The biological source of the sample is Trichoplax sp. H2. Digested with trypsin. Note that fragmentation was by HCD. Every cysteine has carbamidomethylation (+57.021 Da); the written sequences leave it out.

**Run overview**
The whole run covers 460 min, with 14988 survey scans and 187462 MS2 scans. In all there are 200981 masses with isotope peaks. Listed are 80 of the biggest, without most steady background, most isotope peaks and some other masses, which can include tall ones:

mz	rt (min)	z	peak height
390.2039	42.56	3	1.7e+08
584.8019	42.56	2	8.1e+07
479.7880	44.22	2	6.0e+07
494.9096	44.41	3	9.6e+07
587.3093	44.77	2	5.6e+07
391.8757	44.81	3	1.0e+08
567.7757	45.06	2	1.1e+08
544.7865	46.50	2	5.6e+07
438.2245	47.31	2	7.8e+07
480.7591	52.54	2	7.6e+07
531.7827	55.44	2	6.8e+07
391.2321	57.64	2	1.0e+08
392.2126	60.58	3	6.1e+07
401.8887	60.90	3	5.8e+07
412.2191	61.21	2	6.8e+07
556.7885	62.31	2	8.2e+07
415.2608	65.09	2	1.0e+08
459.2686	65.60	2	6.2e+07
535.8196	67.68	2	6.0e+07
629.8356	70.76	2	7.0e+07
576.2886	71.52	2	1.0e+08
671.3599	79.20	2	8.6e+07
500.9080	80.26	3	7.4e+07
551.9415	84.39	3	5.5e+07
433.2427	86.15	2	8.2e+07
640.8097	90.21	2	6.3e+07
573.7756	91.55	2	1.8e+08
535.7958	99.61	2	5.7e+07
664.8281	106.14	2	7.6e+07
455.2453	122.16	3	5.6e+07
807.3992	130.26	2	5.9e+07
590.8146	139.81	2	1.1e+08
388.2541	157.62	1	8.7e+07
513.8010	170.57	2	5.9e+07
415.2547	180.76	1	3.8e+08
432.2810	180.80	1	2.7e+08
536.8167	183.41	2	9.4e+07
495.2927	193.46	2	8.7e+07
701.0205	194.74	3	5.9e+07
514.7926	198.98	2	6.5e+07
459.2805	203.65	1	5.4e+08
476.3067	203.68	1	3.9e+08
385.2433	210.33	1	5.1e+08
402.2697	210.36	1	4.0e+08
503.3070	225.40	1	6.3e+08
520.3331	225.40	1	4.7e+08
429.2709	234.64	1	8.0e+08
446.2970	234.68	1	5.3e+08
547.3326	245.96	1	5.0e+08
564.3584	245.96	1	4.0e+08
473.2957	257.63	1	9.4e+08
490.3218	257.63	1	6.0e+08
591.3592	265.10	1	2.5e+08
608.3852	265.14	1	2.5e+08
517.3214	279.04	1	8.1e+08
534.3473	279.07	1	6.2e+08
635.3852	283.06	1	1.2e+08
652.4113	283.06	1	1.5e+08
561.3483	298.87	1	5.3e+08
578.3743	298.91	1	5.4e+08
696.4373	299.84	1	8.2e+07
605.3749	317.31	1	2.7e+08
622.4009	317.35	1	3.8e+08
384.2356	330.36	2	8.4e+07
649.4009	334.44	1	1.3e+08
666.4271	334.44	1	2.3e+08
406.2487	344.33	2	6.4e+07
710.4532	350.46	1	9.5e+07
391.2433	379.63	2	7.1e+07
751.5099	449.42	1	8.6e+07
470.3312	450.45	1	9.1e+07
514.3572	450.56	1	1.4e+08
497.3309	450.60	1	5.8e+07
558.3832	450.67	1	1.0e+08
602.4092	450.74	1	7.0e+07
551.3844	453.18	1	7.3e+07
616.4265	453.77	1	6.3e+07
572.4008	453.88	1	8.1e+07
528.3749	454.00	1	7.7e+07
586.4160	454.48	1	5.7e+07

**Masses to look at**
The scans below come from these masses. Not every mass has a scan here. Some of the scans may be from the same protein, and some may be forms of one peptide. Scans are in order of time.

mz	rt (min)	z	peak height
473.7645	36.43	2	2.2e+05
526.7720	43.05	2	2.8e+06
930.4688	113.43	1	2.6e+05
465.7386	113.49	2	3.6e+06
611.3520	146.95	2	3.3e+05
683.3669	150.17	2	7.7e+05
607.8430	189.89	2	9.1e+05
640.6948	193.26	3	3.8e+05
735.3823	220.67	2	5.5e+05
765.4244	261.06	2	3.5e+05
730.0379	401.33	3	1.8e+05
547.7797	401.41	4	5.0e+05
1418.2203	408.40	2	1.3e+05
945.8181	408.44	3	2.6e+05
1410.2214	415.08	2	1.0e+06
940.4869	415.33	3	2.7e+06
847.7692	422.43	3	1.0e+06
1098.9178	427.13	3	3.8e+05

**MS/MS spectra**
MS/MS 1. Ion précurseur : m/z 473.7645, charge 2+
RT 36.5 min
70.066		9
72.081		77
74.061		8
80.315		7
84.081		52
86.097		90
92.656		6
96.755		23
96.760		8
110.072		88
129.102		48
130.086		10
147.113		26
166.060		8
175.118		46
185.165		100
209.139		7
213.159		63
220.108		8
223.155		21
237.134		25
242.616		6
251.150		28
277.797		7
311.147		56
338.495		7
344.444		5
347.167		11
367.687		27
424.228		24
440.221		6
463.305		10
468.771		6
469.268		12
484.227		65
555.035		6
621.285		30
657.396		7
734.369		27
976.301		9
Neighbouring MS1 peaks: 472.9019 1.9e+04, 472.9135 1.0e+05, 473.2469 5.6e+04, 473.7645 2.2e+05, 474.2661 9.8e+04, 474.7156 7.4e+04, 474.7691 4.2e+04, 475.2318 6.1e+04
Matched peaks: 72.081 (immonium V) | 86.097 (immonium L/I) | 110.072 (immonium H) | 175.118 (y1) | 185.165 (a2) | 213.159 (b2) | 223.155 (int. LH-CO) | 242.616 (y4(2+)) | 251.150 (int. LH) | 311.147 (y5(2+)) | 347.167 (y3) | 367.687 (y6(2+)) | 424.228 (y7(2+)) | 463.305 (b4) | 484.227 (y4) | 621.285 (y5) | 734.369 (y6)
Proposed peptide: VILHHGDR (secure, 99%)
Source protein: Kinesin-like protein 6 (TRIADDRAFT_53800, B3RQ73, Trichoplax adhaerens)

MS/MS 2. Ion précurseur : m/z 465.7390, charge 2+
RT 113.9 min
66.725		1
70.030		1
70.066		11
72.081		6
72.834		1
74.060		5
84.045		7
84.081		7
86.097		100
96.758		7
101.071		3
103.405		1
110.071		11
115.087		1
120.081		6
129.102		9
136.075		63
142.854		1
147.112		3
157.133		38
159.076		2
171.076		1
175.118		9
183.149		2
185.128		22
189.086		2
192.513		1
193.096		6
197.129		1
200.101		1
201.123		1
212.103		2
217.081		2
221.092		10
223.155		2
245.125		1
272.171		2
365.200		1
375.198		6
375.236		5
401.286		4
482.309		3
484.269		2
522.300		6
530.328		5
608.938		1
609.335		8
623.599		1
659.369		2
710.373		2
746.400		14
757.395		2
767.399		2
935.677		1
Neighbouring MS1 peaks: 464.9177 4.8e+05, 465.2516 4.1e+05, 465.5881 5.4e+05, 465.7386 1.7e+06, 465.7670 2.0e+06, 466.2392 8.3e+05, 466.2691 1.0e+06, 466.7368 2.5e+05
Matched peaks: 74.060 (immonium T) | 86.097 (immonium L/I) | 120.081 (immonium F) | 136.075 (immonium Y) | 159.076 (int. GT) | 171.076 (int. TS-H2O) | 175.118 (y1) | 189.086 (int. TS) | 193.096 (a2) | 201.123 (int. LS) | 221.092 (b2) | 245.125 (y2-NH3) | 375.198 (y7-H2O(2+)) | 375.236 (y3) | 522.300 (y4) | 609.335 (y5) | 710.373 (y6) | 767.399 (y7)
Proposed peptide: YGTSFLSR (secure, 99%)
Source protein: Uncharacterized protein (TRIADDRAFT_56433, B3RY44, Trichoplax adhaerens)

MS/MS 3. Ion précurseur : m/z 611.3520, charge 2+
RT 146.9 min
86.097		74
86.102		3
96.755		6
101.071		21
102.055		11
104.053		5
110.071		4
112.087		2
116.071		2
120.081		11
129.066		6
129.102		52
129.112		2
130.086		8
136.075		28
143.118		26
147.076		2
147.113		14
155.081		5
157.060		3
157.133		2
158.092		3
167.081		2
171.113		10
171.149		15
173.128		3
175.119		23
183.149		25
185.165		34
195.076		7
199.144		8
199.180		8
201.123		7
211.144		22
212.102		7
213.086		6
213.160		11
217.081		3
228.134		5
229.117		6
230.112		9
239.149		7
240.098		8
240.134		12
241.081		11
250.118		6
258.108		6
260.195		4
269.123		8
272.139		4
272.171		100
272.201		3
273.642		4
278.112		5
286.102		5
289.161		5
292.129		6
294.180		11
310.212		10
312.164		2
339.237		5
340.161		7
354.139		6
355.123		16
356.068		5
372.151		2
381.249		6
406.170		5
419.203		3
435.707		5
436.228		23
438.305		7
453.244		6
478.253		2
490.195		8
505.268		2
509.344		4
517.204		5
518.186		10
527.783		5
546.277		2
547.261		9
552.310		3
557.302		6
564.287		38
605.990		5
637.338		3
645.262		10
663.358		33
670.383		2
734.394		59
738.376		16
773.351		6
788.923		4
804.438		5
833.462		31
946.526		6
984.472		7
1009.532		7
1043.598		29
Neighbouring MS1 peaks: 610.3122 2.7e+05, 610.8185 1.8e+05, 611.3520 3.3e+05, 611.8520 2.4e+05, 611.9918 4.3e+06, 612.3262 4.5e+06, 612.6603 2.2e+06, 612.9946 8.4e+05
Matched peaks: 86.097 (immonium L/I) | 112.087 (immonium R-NH3) | 129.112 (immonium R) | 158.092 (y1-NH3) | 175.119 (y1) | 185.165 (a2) | 213.160 (b2) | 269.123 (int. PGN) | 272.171 (y2) | 310.212 (b3) | 340.161 (int. PGNA) | 453.244 (int. PGNAL) | 505.268 (y10(2+)) | 552.310 (b6) | 557.302 (y5) | 670.383 (y6) | 1009.532 (y10)
Proposed peptide: IVPGNALVADPR (secure, 98%)
Source protein: Uncharacterized protein (TRIADDRAFT_56433, B3RY44, Trichoplax adhaerens)
Probable co-eluting peptide: QENYQKPLVAVQFNR/3 at m/z 611.99, with 258.108 (b2) | 289.161 (y2) | 372.151 (b3) | 436.228 (y3) | 564.287 (y4) | 663.358 (y5) | 734.394 (y6) | 833.462 (y7) | 1043.598 (y9)

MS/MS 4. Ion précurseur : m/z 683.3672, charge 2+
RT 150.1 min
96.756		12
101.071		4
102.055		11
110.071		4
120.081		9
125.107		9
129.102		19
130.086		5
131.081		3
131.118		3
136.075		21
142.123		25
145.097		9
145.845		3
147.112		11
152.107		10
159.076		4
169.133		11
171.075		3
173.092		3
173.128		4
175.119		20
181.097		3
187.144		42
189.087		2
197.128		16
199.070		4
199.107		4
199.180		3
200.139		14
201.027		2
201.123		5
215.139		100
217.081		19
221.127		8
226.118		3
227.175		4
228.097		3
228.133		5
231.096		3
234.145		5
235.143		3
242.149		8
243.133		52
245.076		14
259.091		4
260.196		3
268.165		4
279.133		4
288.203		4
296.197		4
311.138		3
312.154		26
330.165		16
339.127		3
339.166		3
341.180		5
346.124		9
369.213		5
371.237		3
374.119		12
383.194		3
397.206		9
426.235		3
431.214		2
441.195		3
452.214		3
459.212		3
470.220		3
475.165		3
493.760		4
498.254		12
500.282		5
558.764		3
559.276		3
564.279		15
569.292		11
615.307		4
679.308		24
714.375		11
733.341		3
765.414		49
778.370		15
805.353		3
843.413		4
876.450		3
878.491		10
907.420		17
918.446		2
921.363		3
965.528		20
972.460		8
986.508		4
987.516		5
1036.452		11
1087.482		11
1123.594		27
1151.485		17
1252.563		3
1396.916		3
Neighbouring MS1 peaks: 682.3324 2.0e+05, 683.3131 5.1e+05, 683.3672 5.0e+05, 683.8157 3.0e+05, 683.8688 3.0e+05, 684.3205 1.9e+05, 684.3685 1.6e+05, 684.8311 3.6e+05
Matched peaks: 102.055 (immonium E) | 129.102 (y1-H2O) | 130.086 (y1-NH3) | 136.075 (immonium Y) | 147.112 (y1) | 215.139 (a2) | 234.145 (y2) | 243.133 (b2) | 268.165 (int. PVA) | 312.154 (b3-H2O) | 330.165 (b3) | 369.213 (int. ASLP) | 383.194 (b4-H2O) | 397.206 (y3) | 470.220 (b5-H2O) | 498.254 (y4) | 569.292 (y5) | 765.414 (y7) | 878.491 (y8) | 965.528 (y9) | 1123.594 (y11)
Proposed peptide: IESASLPVATYSK (secure, 99%)
Source protein: Uncharacterized protein (TRIADDRAFT_28674, B3S4A4, Trichoplax adhaerens)

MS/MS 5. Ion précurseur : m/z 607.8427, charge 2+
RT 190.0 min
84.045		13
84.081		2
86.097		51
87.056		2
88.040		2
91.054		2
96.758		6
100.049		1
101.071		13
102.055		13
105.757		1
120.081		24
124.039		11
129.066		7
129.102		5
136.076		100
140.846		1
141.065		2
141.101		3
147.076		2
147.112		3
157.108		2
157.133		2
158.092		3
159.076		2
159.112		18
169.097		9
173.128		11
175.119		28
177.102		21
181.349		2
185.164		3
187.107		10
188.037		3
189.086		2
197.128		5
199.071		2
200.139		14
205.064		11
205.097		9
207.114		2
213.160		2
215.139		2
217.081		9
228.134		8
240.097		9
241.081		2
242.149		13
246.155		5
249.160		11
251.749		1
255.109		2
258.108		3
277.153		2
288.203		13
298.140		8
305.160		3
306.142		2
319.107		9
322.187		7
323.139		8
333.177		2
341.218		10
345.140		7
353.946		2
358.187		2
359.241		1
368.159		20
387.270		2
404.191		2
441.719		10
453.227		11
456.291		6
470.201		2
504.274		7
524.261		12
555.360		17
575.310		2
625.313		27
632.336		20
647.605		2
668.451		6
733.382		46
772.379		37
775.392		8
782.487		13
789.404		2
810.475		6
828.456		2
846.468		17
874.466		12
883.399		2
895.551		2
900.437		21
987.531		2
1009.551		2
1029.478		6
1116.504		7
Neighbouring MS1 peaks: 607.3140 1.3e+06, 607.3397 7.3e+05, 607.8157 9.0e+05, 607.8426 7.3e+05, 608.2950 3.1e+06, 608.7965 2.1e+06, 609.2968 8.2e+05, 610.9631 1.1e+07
Matched peaks: 86.097 (immonium L/I) | 87.056 (immonium N) | 141.065 (b2-CH4SO) | 157.108 (y1-H2O) | 158.092 (y1-NH3) | 175.119 (y1) | 205.064 (b2) | 246.155 (y2) | 255.109 (b3-CH4SO) | 319.107 (b3) | 359.241 (y3) | 555.360 (y5) | 668.451 (y6) | 782.487 (y7)
Proposed peptide: GM(ox)NLNLPVIAR isolated at M+1 (favoured, 80%); alternatively something else (outside chance, 20%)
Source protein: Succinate--CoA ligase [GDP-forming] subunit beta, mitochondrial (TRIADDRAFT_55336, B3RUL6, Trichoplax adhaerens), if the peptide is right
Probable co-eluting peptide: VSEQFTAMFR/2 at m/z 608.29, with 187.107 (b2) | 322.187 (y2) | 453.227 (y3) | 524.261 (y4) | 625.313 (y5) | 772.379 (y6) | 900.437 (y7) | 1029.478 (y8)

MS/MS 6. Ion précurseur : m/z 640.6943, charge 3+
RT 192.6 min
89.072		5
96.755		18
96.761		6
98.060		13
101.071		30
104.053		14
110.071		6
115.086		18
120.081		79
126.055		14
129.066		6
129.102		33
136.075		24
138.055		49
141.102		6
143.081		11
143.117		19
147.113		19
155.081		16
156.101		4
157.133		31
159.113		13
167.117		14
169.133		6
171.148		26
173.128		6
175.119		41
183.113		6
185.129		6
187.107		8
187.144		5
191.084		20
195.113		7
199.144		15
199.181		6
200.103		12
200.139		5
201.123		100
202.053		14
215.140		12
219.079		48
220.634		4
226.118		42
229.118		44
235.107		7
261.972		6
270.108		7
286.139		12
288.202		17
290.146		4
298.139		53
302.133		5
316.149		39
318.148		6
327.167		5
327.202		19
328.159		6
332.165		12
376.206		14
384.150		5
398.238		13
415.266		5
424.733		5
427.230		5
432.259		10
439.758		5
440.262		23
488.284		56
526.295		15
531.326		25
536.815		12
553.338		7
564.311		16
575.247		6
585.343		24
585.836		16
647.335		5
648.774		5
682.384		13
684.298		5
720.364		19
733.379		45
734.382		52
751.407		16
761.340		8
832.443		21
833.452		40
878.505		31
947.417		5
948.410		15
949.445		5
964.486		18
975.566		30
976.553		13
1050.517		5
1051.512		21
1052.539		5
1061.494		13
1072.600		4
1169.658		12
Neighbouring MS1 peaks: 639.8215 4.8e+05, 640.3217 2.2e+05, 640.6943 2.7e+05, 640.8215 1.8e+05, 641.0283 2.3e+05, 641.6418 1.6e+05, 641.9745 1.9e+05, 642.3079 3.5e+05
Matched peaks: 101.071 (immonium Q) | 171.148 (a2) | 175.119 (y1) | 199.144 (b2) | 220.634 (y4(2+)) | 327.202 (b3) | 328.159 (int. QAQ) | 398.238 (b4) | 427.230 (int. VQAQ) | 439.758 (y8(2+)) | 440.262 (y4) | 488.284 (y9(2+)) | 526.295 (b5) | 536.815 (y10(2+)) | 553.338 (y5) | 585.343 (y11(2+)) | 682.384 (y6) | 734.382 (b7-NH3) | 751.407 (b7) | 878.505 (y8) | 975.566 (y9) | 1072.600 (y10) | 1169.658 (y11)
Proposed peptide: VVQAQPQPPPPVELPPAR (secure, 99%)
Source protein: Kinesin-like protein 6 (TRIADDRAFT_53800, B3RQ73, Trichoplax adhaerens)

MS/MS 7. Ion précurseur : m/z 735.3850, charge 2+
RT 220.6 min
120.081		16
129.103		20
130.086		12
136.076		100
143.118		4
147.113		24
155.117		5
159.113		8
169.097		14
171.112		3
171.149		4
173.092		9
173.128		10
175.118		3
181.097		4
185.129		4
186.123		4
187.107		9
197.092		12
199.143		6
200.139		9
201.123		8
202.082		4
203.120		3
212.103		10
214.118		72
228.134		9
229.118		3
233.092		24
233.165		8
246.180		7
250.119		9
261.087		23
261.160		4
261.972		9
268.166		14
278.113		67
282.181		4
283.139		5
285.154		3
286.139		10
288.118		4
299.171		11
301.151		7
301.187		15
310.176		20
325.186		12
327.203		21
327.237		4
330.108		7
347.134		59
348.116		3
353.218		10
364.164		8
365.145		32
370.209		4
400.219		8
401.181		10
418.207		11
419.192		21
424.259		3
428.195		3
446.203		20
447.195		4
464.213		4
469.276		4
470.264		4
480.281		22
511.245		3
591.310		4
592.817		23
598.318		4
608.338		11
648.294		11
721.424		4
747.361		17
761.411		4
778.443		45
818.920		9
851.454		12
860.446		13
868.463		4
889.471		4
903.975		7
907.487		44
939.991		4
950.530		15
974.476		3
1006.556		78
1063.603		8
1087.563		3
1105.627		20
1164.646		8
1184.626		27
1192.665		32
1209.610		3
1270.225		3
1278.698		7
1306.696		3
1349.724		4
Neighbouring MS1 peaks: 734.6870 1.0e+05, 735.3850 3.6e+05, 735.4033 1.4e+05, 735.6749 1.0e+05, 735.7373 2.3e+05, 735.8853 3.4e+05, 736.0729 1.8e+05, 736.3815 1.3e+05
Matched peaks: 129.103 (y1-H2O) | 130.086 (y1-NH3) | 136.076 (immonium Y) | 143.118 (int. GL-CO) | 147.113 (y1) | 159.113 (int. SV-CO) | 169.097 (int. SV-H2O) | 171.112 (int. GL) | 171.149 (int. VV-CO) | 187.107 (int. SV) | 199.143 (int. VV) | 201.123 (int. VE-CO) | 202.082 (int. NS) | 229.118 (int. VE) | 250.119 (a2) | 261.087 (b2-NH3) | 278.113 (b2) | 283.139 (int. NSV-H2O) | 286.139 (int. VEG) | 299.171 (int. GLQ) | 301.151 (int. NSV) | 310.176 (y2) | 347.134 (b3-H2O) | 348.116 (b3-NH3) | 365.145 (b3) | 400.219 (int. NSVV) | 446.203 (b4-H2O) | 464.213 (b4) | 480.281 (y4) | 591.310 (y5-NH3) | 608.338 (y5) | 721.424 (y6) | 761.411 (y7-NH3) | 778.443 (y7) | 889.471 (y8-H2O) | 907.487 (y8) | 1006.556 (y9) | 1105.627 (y10) | 1192.665 (y11) | 1306.696 (y12)
Proposed peptide: YNSVVEGLQGLYK (secure, 99%)
Source protein: Uncharacterized protein (TRIADDRAFT_56433, B3RY44, Trichoplax adhaerens)
Probable co-eluting peptide: VNLAAVDATANTIVANKYEVK/3 at m/z 735.40, with 214.118 (b2) | 246.180 (y2) | 327.203 (b3) | 469.276 (b5) | 950.530 (y8) | 1278.698 (y11)

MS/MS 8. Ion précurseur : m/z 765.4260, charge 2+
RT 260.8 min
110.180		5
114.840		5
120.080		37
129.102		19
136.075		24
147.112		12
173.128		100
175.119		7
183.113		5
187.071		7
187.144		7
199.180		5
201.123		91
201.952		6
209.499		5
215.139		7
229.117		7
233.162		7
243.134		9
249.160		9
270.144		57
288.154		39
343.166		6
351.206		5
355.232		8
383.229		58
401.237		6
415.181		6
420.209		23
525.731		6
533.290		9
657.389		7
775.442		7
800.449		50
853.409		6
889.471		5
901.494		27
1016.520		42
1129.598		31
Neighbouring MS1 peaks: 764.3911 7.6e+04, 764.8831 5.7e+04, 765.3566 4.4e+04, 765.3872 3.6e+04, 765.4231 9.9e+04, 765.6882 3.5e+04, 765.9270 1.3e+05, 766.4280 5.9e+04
Matched peaks: 129.102 (y1-H2O) | 147.112 (y1) | 173.128 (a2) | 183.113 (b2-H2O) | 187.071 (int. GE) | 201.123 (b2) | 229.117 (int. ID) | 270.144 (b3-H2O) | 288.154 (b3) | 383.229 (b4-H2O) | 401.237 (b4) | 420.209 (y4) | 533.290 (y5) | 800.449 (y8) | 901.494 (y9) | 1016.520 (y10) | 1129.598 (y11)
Proposed peptide: SLSIIDTPGILSGEK (secure, 99%)
Source protein: Uncharacterized protein (TRIADDRAFT_56433, B3RY44, Trichoplax adhaerens)

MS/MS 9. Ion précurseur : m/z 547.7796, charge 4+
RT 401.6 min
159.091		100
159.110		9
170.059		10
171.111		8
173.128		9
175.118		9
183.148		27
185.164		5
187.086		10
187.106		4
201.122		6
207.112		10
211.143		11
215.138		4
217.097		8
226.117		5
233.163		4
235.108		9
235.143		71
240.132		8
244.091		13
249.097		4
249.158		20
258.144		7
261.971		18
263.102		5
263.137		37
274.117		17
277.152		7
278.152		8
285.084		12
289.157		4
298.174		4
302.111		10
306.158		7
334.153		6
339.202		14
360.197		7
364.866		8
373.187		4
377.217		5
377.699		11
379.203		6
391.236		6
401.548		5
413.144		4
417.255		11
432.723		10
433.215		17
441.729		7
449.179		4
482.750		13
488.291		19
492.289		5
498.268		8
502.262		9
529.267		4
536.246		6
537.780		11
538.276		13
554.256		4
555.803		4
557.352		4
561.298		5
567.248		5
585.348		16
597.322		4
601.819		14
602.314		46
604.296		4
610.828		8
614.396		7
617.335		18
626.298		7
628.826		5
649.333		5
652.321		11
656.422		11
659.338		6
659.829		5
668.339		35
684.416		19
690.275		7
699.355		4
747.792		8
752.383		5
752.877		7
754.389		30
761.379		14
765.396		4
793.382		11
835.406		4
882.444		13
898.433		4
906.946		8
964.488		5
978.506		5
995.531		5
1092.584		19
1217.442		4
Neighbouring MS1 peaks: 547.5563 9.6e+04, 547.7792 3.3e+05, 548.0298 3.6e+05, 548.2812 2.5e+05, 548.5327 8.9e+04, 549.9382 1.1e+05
Matched peaks: 159.091 (immonium W) | 171.111 (int. IG) | 183.148 (int. PL-CO) | 207.112 (int. SF-CO) | 211.143 (int. PL) | 217.097 (int. SF-H2O) | 226.117 (int. QP) | 235.108 (int. SF) | 235.143 (a2) | 240.132 (int. IGS-H2O) | 244.091 (int. DQ) | 249.158 (int. YI-CO) | 258.144 (int. IGS) | 263.137 (b2) | 274.117 (int. WD-CO) | 277.152 (int. YI) | 302.111 (int. WD) | 306.158 (int. FW-CO) | 334.153 (int. FW) | 339.202 (int. QPL) | 364.866 (y9(3+)) | 377.699 (y6(2+)) | 417.255 (y3) | 432.723 (y7-H2O(2+)) | 433.215 (y7-NH3(2+)) | 441.729 (y7(2+)) | 449.179 (int. FWD) | 488.291 (y4) | 498.268 (y8(2+)) | 502.262 (b5-H2O) | 538.276 (y9-NH3(2+)) | 601.819 (y10-H2O(2+)) | 602.314 (y10-NH3(2+)) | 610.828 (y10(2+)) | 617.335 (y5) | 649.333 (b6-H2O) | 659.338 (y11-H2O(2+)) | 659.829 (y11-NH3(2+)) | 668.339 (y11(2+)) | 754.389 (y6) | 761.379 (y12(2+)) | 835.406 (b7-H2O) | 882.444 (y7) | 898.433 (y15-NH3(2+)) | 906.946 (y15(2+)) | 978.506 (y8-NH3) | 995.531 (y8) | 1092.584 (y9)
Proposed peptide: VYIGSFWDQPLQHEANRK (secure, 99%)
Source protein: Uncharacterized protein (TRIADDRAFT_56433, B3RY44, Trichoplax adhaerens)

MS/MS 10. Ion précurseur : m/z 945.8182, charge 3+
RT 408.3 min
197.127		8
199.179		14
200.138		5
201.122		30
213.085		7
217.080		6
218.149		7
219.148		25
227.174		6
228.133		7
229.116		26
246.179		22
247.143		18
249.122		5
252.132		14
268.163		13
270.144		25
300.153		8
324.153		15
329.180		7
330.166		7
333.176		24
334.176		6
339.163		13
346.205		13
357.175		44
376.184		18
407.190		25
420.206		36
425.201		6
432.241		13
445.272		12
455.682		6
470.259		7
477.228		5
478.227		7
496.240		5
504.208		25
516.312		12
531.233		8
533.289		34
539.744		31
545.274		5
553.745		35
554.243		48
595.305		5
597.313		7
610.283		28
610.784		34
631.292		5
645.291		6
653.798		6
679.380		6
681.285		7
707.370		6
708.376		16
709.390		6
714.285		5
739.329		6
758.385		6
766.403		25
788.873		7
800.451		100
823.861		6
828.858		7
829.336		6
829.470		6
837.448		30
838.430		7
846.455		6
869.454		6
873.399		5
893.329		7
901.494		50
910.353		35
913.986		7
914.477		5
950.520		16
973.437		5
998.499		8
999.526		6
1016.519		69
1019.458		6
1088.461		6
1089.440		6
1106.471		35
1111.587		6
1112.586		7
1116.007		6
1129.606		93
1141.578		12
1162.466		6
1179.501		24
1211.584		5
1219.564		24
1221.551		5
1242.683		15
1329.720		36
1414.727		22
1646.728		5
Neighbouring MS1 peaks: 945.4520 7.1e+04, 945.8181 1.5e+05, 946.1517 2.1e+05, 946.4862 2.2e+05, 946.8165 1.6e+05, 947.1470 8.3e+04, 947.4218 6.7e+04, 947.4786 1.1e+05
Relative to scan 8, this peptide measures about 1305.60 Da heavier. Recurring here: that scan's y4, y5, y8, y9, y10 and y11.
Matched peaks: 197.127 (int. PV) | 199.179 (int. II-CO) | 201.122 (int. IS) | 217.080 (int. DT) | 219.148 (a2) | 227.174 (int. II) | 229.116 (int. ID) | 247.143 (b2) | 268.163 (int. PGI) | 330.166 (int. IDT) | 333.176 (y3) | 334.176 (b3) | 420.206 (y4) | 533.289 (y5) | 681.285 (b6) | 800.451 (y8) | 893.329 (b8-NH3) | 901.494 (y9) | 910.353 (b8) | 998.499 (y10-H2O) | 1016.519 (y10) | 1088.461 (b10-H2O) | 1089.440 (b10-NH3) | 1106.471 (b10) | 1111.587 (y11-H2O) | 1112.586 (y11-NH3) | 1129.606 (y11) | 1219.564 (b11) | 1242.683 (y12) | 1329.720 (y13)
Proposed peptide: FVSAEM(ox)DNPVISSLSIIDTPGILSGEK (secure, 99%)
Source protein: Uncharacterized protein (TRIADDRAFT_56433, B3RY44, Trichoplax adhaerens)

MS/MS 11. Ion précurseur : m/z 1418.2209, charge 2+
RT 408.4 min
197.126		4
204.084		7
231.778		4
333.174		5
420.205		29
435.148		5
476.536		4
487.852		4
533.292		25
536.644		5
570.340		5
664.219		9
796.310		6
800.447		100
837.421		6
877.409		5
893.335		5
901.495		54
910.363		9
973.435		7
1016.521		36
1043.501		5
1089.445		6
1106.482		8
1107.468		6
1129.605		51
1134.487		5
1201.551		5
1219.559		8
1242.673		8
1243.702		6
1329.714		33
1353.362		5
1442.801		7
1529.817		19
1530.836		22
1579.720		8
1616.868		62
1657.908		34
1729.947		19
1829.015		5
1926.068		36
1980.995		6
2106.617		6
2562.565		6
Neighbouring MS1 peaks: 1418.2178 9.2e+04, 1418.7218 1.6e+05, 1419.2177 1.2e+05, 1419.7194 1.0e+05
Same neutral mass as scan 10, at another charge and at about the same time. Shared peaks include scan 10's y4, y5, y8, y9, y10, y11, y12 and y13.
Matched peaks: 197.126 (int. PV) | 333.174 (y3) | 420.205 (y4) | 533.292 (y5) | 796.310 (b7) | 800.447 (y8) | 893.335 (b8-NH3) | 901.495 (y9) | 910.363 (b8) | 1016.521 (y10) | 1089.445 (b10-NH3) | 1106.482 (b10) | 1129.605 (y11) | 1201.551 (b11-H2O) | 1219.559 (b11) | 1242.673 (y12) | 1329.714 (y13) | 1442.801 (y14) | 1529.817 (y15) | 1616.868 (y16) | 1729.947 (y17) | 1829.015 (y18) | 1926.068 (y19)
Proposed peptide: FVSAEM(ox)DNPVISSLSIIDTPGILSGEK (secure, 99%)
Source protein: Uncharacterized protein (TRIADDRAFT_56433, B3RY44, Trichoplax adhaerens)

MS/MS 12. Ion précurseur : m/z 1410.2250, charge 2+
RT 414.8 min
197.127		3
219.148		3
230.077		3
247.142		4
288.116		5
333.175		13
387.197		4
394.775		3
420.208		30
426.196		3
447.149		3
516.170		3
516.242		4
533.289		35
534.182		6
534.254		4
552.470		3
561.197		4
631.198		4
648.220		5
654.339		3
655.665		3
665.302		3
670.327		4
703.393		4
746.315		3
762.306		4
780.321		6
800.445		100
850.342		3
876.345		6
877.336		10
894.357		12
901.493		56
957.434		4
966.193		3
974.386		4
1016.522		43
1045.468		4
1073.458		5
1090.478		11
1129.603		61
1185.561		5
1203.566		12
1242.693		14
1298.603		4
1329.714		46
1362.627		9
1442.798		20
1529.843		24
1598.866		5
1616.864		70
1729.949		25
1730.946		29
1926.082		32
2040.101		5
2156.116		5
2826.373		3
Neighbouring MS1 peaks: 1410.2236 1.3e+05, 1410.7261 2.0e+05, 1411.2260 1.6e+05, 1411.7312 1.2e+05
Compared with scan 11, the neutral mass is about 15.99 Da lighter. Shared peaks include scan 11's y11, y12, y13, y14, y15, y16, y17 and y19. Moved by the same mass: scan 11's b7 to 780.321, b8 to 894.357, b10 to 1090.478, b11 to 1203.566.
Matched peaks: 197.127 (int. PV) | 219.148 (a2) | 230.077 (int. DN) | 247.142 (b2) | 288.116 (int. SAE) | 333.175 (y3) | 387.197 (b4-H2O) | 420.208 (y4) | 426.196 (int. DNPV) | 447.149 (int. AEMD) | 516.242 (b5-H2O) | 533.289 (y5) | 534.254 (b5) | 665.302 (b6) | 703.393 (y7) | 762.306 (b7-H2O) | 780.321 (b7) | 800.445 (y8) | 876.345 (b8-H2O) | 877.336 (b8-NH3) | 894.357 (b8) | 901.493 (y9) | 974.386 (b9-NH3) | 1016.522 (y10) | 1073.458 (b10-NH3) | 1090.478 (b10) | 1129.603 (y11) | 1185.561 (b11-H2O) | 1203.566 (b11) | 1242.693 (y12) | 1329.714 (y13) | 1442.798 (y14) | 1529.843 (y15) | 1598.866 (y16-H2O) | 1616.864 (y16) | 1729.949 (y17) | 1730.946 (y17 13C) | 1926.082 (y19) | 2040.101 (y20)
Proposed peptide: FVSAEMDNPVISSLSIIDTPGILSGEK (secure, 99%)
Source protein: Uncharacterized protein (TRIADDRAFT_56433, B3RY44, Trichoplax adhaerens)

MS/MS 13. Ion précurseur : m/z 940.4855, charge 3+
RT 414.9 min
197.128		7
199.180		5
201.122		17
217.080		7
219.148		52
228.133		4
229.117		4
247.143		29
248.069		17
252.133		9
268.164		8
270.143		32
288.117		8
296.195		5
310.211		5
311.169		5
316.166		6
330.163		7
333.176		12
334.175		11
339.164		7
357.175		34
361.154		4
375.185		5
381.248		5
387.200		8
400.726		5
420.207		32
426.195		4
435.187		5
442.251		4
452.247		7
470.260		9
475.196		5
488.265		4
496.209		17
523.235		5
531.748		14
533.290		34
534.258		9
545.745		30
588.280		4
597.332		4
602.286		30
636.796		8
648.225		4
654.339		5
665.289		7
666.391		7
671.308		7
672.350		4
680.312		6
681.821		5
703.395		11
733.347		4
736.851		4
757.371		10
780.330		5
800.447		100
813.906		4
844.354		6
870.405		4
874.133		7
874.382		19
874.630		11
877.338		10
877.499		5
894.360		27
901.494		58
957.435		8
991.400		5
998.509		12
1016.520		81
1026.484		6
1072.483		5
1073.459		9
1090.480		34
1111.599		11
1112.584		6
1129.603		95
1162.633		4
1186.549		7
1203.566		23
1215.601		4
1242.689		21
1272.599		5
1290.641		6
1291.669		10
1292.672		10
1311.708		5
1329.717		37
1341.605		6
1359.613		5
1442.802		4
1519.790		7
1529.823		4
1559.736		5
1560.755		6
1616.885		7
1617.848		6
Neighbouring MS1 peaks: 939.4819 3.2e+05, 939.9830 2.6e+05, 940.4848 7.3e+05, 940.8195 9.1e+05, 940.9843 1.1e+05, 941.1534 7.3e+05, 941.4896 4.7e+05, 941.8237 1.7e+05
Same neutral mass as scan 12, in a different charge state and at about the same time. The peaks in common include scan 12's y8, y9, y10, y11, y12, y13, y14 and y15.
Matched peaks: 197.128 (int. PV) | 201.122 (int. IS) | 217.080 (int. DT) | 219.148 (a2) | 229.117 (int. ID) | 247.143 (b2) | 268.164 (int. PGI) | 288.117 (int. SAE) | 310.211 (int. PVI) | 311.169 (int. NPV) | 316.166 (b3-H2O) | 330.163 (int. IDT) | 333.176 (y3) | 334.175 (b3) | 375.185 (int. SSLS) | 381.248 (int. PGIL) | 387.200 (b4-H2O) | 400.726 (y8(2+)) | 420.207 (y4) | 426.195 (int. DNPV) | 533.290 (y5) | 534.258 (b5) | 665.289 (b6) | 703.395 (y7) | 800.447 (y8) | 877.338 (b8-NH3) | 894.360 (b8) | 901.494 (y9) | 998.509 (y10-H2O) | 1016.520 (y10) | 1073.459 (b10-NH3) | 1090.480 (b10) | 1111.599 (y11-H2O) | 1112.584 (y11-NH3) | 1129.603 (y11) | 1186.549 (b11-NH3) | 1203.566 (b11) | 1242.689 (y12) | 1311.708 (y13-H2O) | 1329.717 (y13) | 1359.613 (b13-H2O) | 1442.802 (y14) | 1529.823 (y15) | 1559.736 (b15-H2O)
Proposed peptide: FVSAEMDNPVISSLSIIDTPGILSGEK (secure, 99%)
Source protein: Uncharacterized protein (TRIADDRAFT_56433, B3RY44, Trichoplax adhaerens)

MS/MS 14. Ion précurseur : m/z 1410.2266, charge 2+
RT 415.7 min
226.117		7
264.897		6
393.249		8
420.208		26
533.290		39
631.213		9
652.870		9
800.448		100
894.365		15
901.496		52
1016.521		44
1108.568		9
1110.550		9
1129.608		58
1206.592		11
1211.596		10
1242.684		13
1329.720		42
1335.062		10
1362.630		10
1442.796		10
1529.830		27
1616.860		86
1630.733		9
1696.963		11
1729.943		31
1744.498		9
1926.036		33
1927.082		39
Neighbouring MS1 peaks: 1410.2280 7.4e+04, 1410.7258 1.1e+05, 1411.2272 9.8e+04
Same precursor as scan 12. The peaks in common include that scan's y10, y11, y12, y13, y14, y15, y16 and y17.
Matched peaks: 420.208 (y4) | 533.290 (y5) | 800.448 (y8) | 894.365 (b8) | 901.496 (y9) | 1016.521 (y10) | 1129.608 (y11) | 1242.684 (y12) | 1329.720 (y13) | 1442.796 (y14) | 1529.830 (y15) | 1616.860 (y16) | 1729.943 (y17)
Proposed peptide: FVSAEMDNPVISSLSIIDTPGILSGEK (secure, 99%)
Source protein: Uncharacterized protein (TRIADDRAFT_56433, B3RY44, Trichoplax adhaerens)

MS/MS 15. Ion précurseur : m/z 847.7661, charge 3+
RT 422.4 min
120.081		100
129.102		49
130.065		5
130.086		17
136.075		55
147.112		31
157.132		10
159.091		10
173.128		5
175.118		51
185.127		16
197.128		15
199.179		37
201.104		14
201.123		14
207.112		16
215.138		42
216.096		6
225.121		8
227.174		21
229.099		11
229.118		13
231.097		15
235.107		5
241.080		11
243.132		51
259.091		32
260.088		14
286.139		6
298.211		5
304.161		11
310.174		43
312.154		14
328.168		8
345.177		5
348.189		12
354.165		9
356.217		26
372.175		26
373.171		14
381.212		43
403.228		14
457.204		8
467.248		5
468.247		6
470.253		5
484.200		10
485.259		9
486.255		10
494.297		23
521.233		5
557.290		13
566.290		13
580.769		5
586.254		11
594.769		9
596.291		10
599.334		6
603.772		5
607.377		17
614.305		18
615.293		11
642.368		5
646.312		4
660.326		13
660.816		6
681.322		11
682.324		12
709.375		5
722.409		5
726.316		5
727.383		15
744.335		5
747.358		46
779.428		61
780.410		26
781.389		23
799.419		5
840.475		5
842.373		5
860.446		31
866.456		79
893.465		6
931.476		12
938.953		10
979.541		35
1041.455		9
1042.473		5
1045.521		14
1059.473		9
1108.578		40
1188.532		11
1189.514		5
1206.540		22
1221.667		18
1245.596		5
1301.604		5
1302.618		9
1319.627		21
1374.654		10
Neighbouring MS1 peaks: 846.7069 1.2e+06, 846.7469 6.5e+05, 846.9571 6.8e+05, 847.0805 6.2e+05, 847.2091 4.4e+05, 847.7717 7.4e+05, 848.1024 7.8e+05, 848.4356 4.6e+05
Matched peaks: 120.081 (immonium F) | 129.102 (y1-H2O) | 130.086 (y1-NH3) | 136.075 (immonium Y) | 147.112 (y1) | 157.132 (int. LA-CO) | 159.091 (immonium W) | 173.128 (int. IS-CO) | 185.127 (int. LA) | 199.179 (int. LI-CO) | 201.123 (int. IS) | 207.112 (int. SF-CO) | 215.138 (int. EL-CO) | 225.121 (int. EL-H2O) | 227.174 (int. LI) | 229.118 (int. LD) | 235.107 (int. SF) | 243.132 (int. EL) | 260.088 (int. SGD) | 286.139 (int. GDI) | 298.211 (int. ILA) | 310.174 (y2) | 348.189 (int. SFL) | 356.217 (int. LIE) | 373.171 (int. ISGD) | 381.212 (y3) | 494.297 (y4) | 521.233 (b9-H2O(2+)) | 594.769 (b10-H2O(2+)) | 603.772 (b10(2+)) | 607.377 (y5) | 615.293 (b5) | 660.326 (b11(2+)) | 722.409 (y6) | 726.316 (b6-H2O) | 744.335 (b6) | 779.428 (y7) | 781.389 (b13(2+)) | 866.456 (y8) | 979.541 (y9) | 1041.455 (b9-H2O) | 1059.473 (b9) | 1108.578 (y10) | 1188.532 (b10-H2O) | 1189.514 (b10-NH3) | 1206.540 (b10) | 1221.667 (y11) | 1301.604 (b11-H2O) | 1302.618 (b11-NH3) | 1319.627 (b11)
Proposed peptide: EWNKGELDSFLIEISGDILAYK isolated at M+1 (probable, 90%)

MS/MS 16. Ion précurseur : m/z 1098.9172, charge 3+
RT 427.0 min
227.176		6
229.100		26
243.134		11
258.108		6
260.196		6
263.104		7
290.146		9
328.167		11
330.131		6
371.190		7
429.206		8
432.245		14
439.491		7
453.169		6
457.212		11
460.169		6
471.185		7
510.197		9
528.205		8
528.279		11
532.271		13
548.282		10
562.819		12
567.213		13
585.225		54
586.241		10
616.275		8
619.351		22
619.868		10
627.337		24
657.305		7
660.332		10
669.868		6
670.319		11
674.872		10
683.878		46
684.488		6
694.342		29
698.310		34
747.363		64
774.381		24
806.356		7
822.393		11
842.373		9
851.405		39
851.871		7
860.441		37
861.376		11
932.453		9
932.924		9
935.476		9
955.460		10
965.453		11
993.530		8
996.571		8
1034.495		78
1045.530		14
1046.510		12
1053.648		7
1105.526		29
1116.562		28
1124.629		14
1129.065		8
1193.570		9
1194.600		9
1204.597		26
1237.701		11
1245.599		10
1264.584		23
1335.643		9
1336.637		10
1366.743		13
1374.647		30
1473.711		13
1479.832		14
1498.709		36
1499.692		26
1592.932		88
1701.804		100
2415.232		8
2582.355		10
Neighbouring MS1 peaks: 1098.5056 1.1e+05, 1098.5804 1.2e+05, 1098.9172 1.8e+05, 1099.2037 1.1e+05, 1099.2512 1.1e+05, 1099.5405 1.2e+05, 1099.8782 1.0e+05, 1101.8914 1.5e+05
Matched peaks: 227.176 (int. LL) | 229.100 (int. PM) | 243.134 (int. EL) | 258.108 (b2) | 290.146 (y2) | 328.167 (int. PMV) | 371.190 (b3) | 457.212 (int. PMVE) | 528.279 (int. LREE) | 532.271 (y4) | 562.819 (b9(2+)) | 619.351 (b10(2+)) | 660.332 (y5) | 674.872 (b11-H2O(2+)) | 683.878 (b11(2+)) | 747.363 (y6) | 851.405 (y15(2+)) | 860.441 (y7) | 993.530 (b8-H2O) | 1045.530 (y9) | 1116.562 (y10) | 1124.629 (b9) | 1237.701 (b10) | 1245.599 (y11) | 1366.743 (b11) | 1374.647 (y12) | 1473.711 (y13) | 1479.832 (b12) | 1592.932 (b13) | 1701.804 (y15)
Proposed peptide: EQLLLREELIELLPMVEEANAISQELDR isolated at M+1 (secure, 99%)
Source protein: Kinesin-like protein 6 (TRIADDRAFT_53800, B3RQ73, Trichoplax adhaerens)

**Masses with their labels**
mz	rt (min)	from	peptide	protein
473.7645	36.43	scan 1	VILHHGDR	Kinesin-like protein 6 (B3RQ73)
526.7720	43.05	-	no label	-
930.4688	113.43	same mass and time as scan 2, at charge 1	YGTSFLSR	Uncharacterized protein (B3RY44)
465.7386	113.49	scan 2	YGTSFLSR	Uncharacterized protein (B3RY44)
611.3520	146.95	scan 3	IVPGNALVADPR	Uncharacterized protein (B3RY44)
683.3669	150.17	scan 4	IESASLPVATYSK	Uncharacterized protein (B3S4A4)
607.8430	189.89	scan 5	GM(ox)NLNLPVIAR isolated at M+1 (uncertain)	Succinate--CoA ligase [GDP-forming] subunit beta, mitochondrial (B3RUL6), if the peptide is right
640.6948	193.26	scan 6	VVQAQPQPPPPVELPPAR	Kinesin-like protein 6 (B3RQ73)
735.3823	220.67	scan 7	YNSVVEGLQGLYK	Uncharacterized protein (B3RY44)
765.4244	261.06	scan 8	SLSIIDTPGILSGEK	Uncharacterized protein (B3RY44)
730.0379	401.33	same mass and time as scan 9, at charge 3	VYIGSFWDQPLQHEANRK	Uncharacterized protein (B3RY44)
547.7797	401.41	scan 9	VYIGSFWDQPLQHEANRK	Uncharacterized protein (B3RY44)
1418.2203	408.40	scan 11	FVSAEM(ox)DNPVISSLSIIDTPGILSGEK	Uncharacterized protein (B3RY44)
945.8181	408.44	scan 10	FVSAEM(ox)DNPVISSLSIIDTPGILSGEK	Uncharacterized protein (B3RY44)
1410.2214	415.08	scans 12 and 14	FVSAEMDNPVISSLSIIDTPGILSGEK	Uncharacterized protein (B3RY44)
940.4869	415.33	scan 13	FVSAEMDNPVISSLSIIDTPGILSGEK	Uncharacterized protein (B3RY44)
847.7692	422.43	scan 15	EWNKGELDSFLIEISGDILAYK isolated at M+1	-
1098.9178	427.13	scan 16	EQLLLREELIELLPMVEEANAISQELDR isolated at M+1	Kinesin-like protein 6 (B3RQ73)

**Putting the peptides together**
- Scans 1, 6 and 16: 3 peptides of Kinesin-like protein 6 (TRIADDRAFT_53800, B3RQ73, Trichoplax adhaerens). These scans cover residues 513-520, 575-602 and 1081-1098 of its 1108 residues.
- Scans 2, 3, 7, 8, 9, 10, 11, 12, 13 and 14: 6 peptides of Uncharacterized protein (TRIADDRAFT_56433, B3RY44, Trichoplax adhaerens). These scans cover residues 47-59, 137-148, 157-191 and 281-298 of its 577 residues.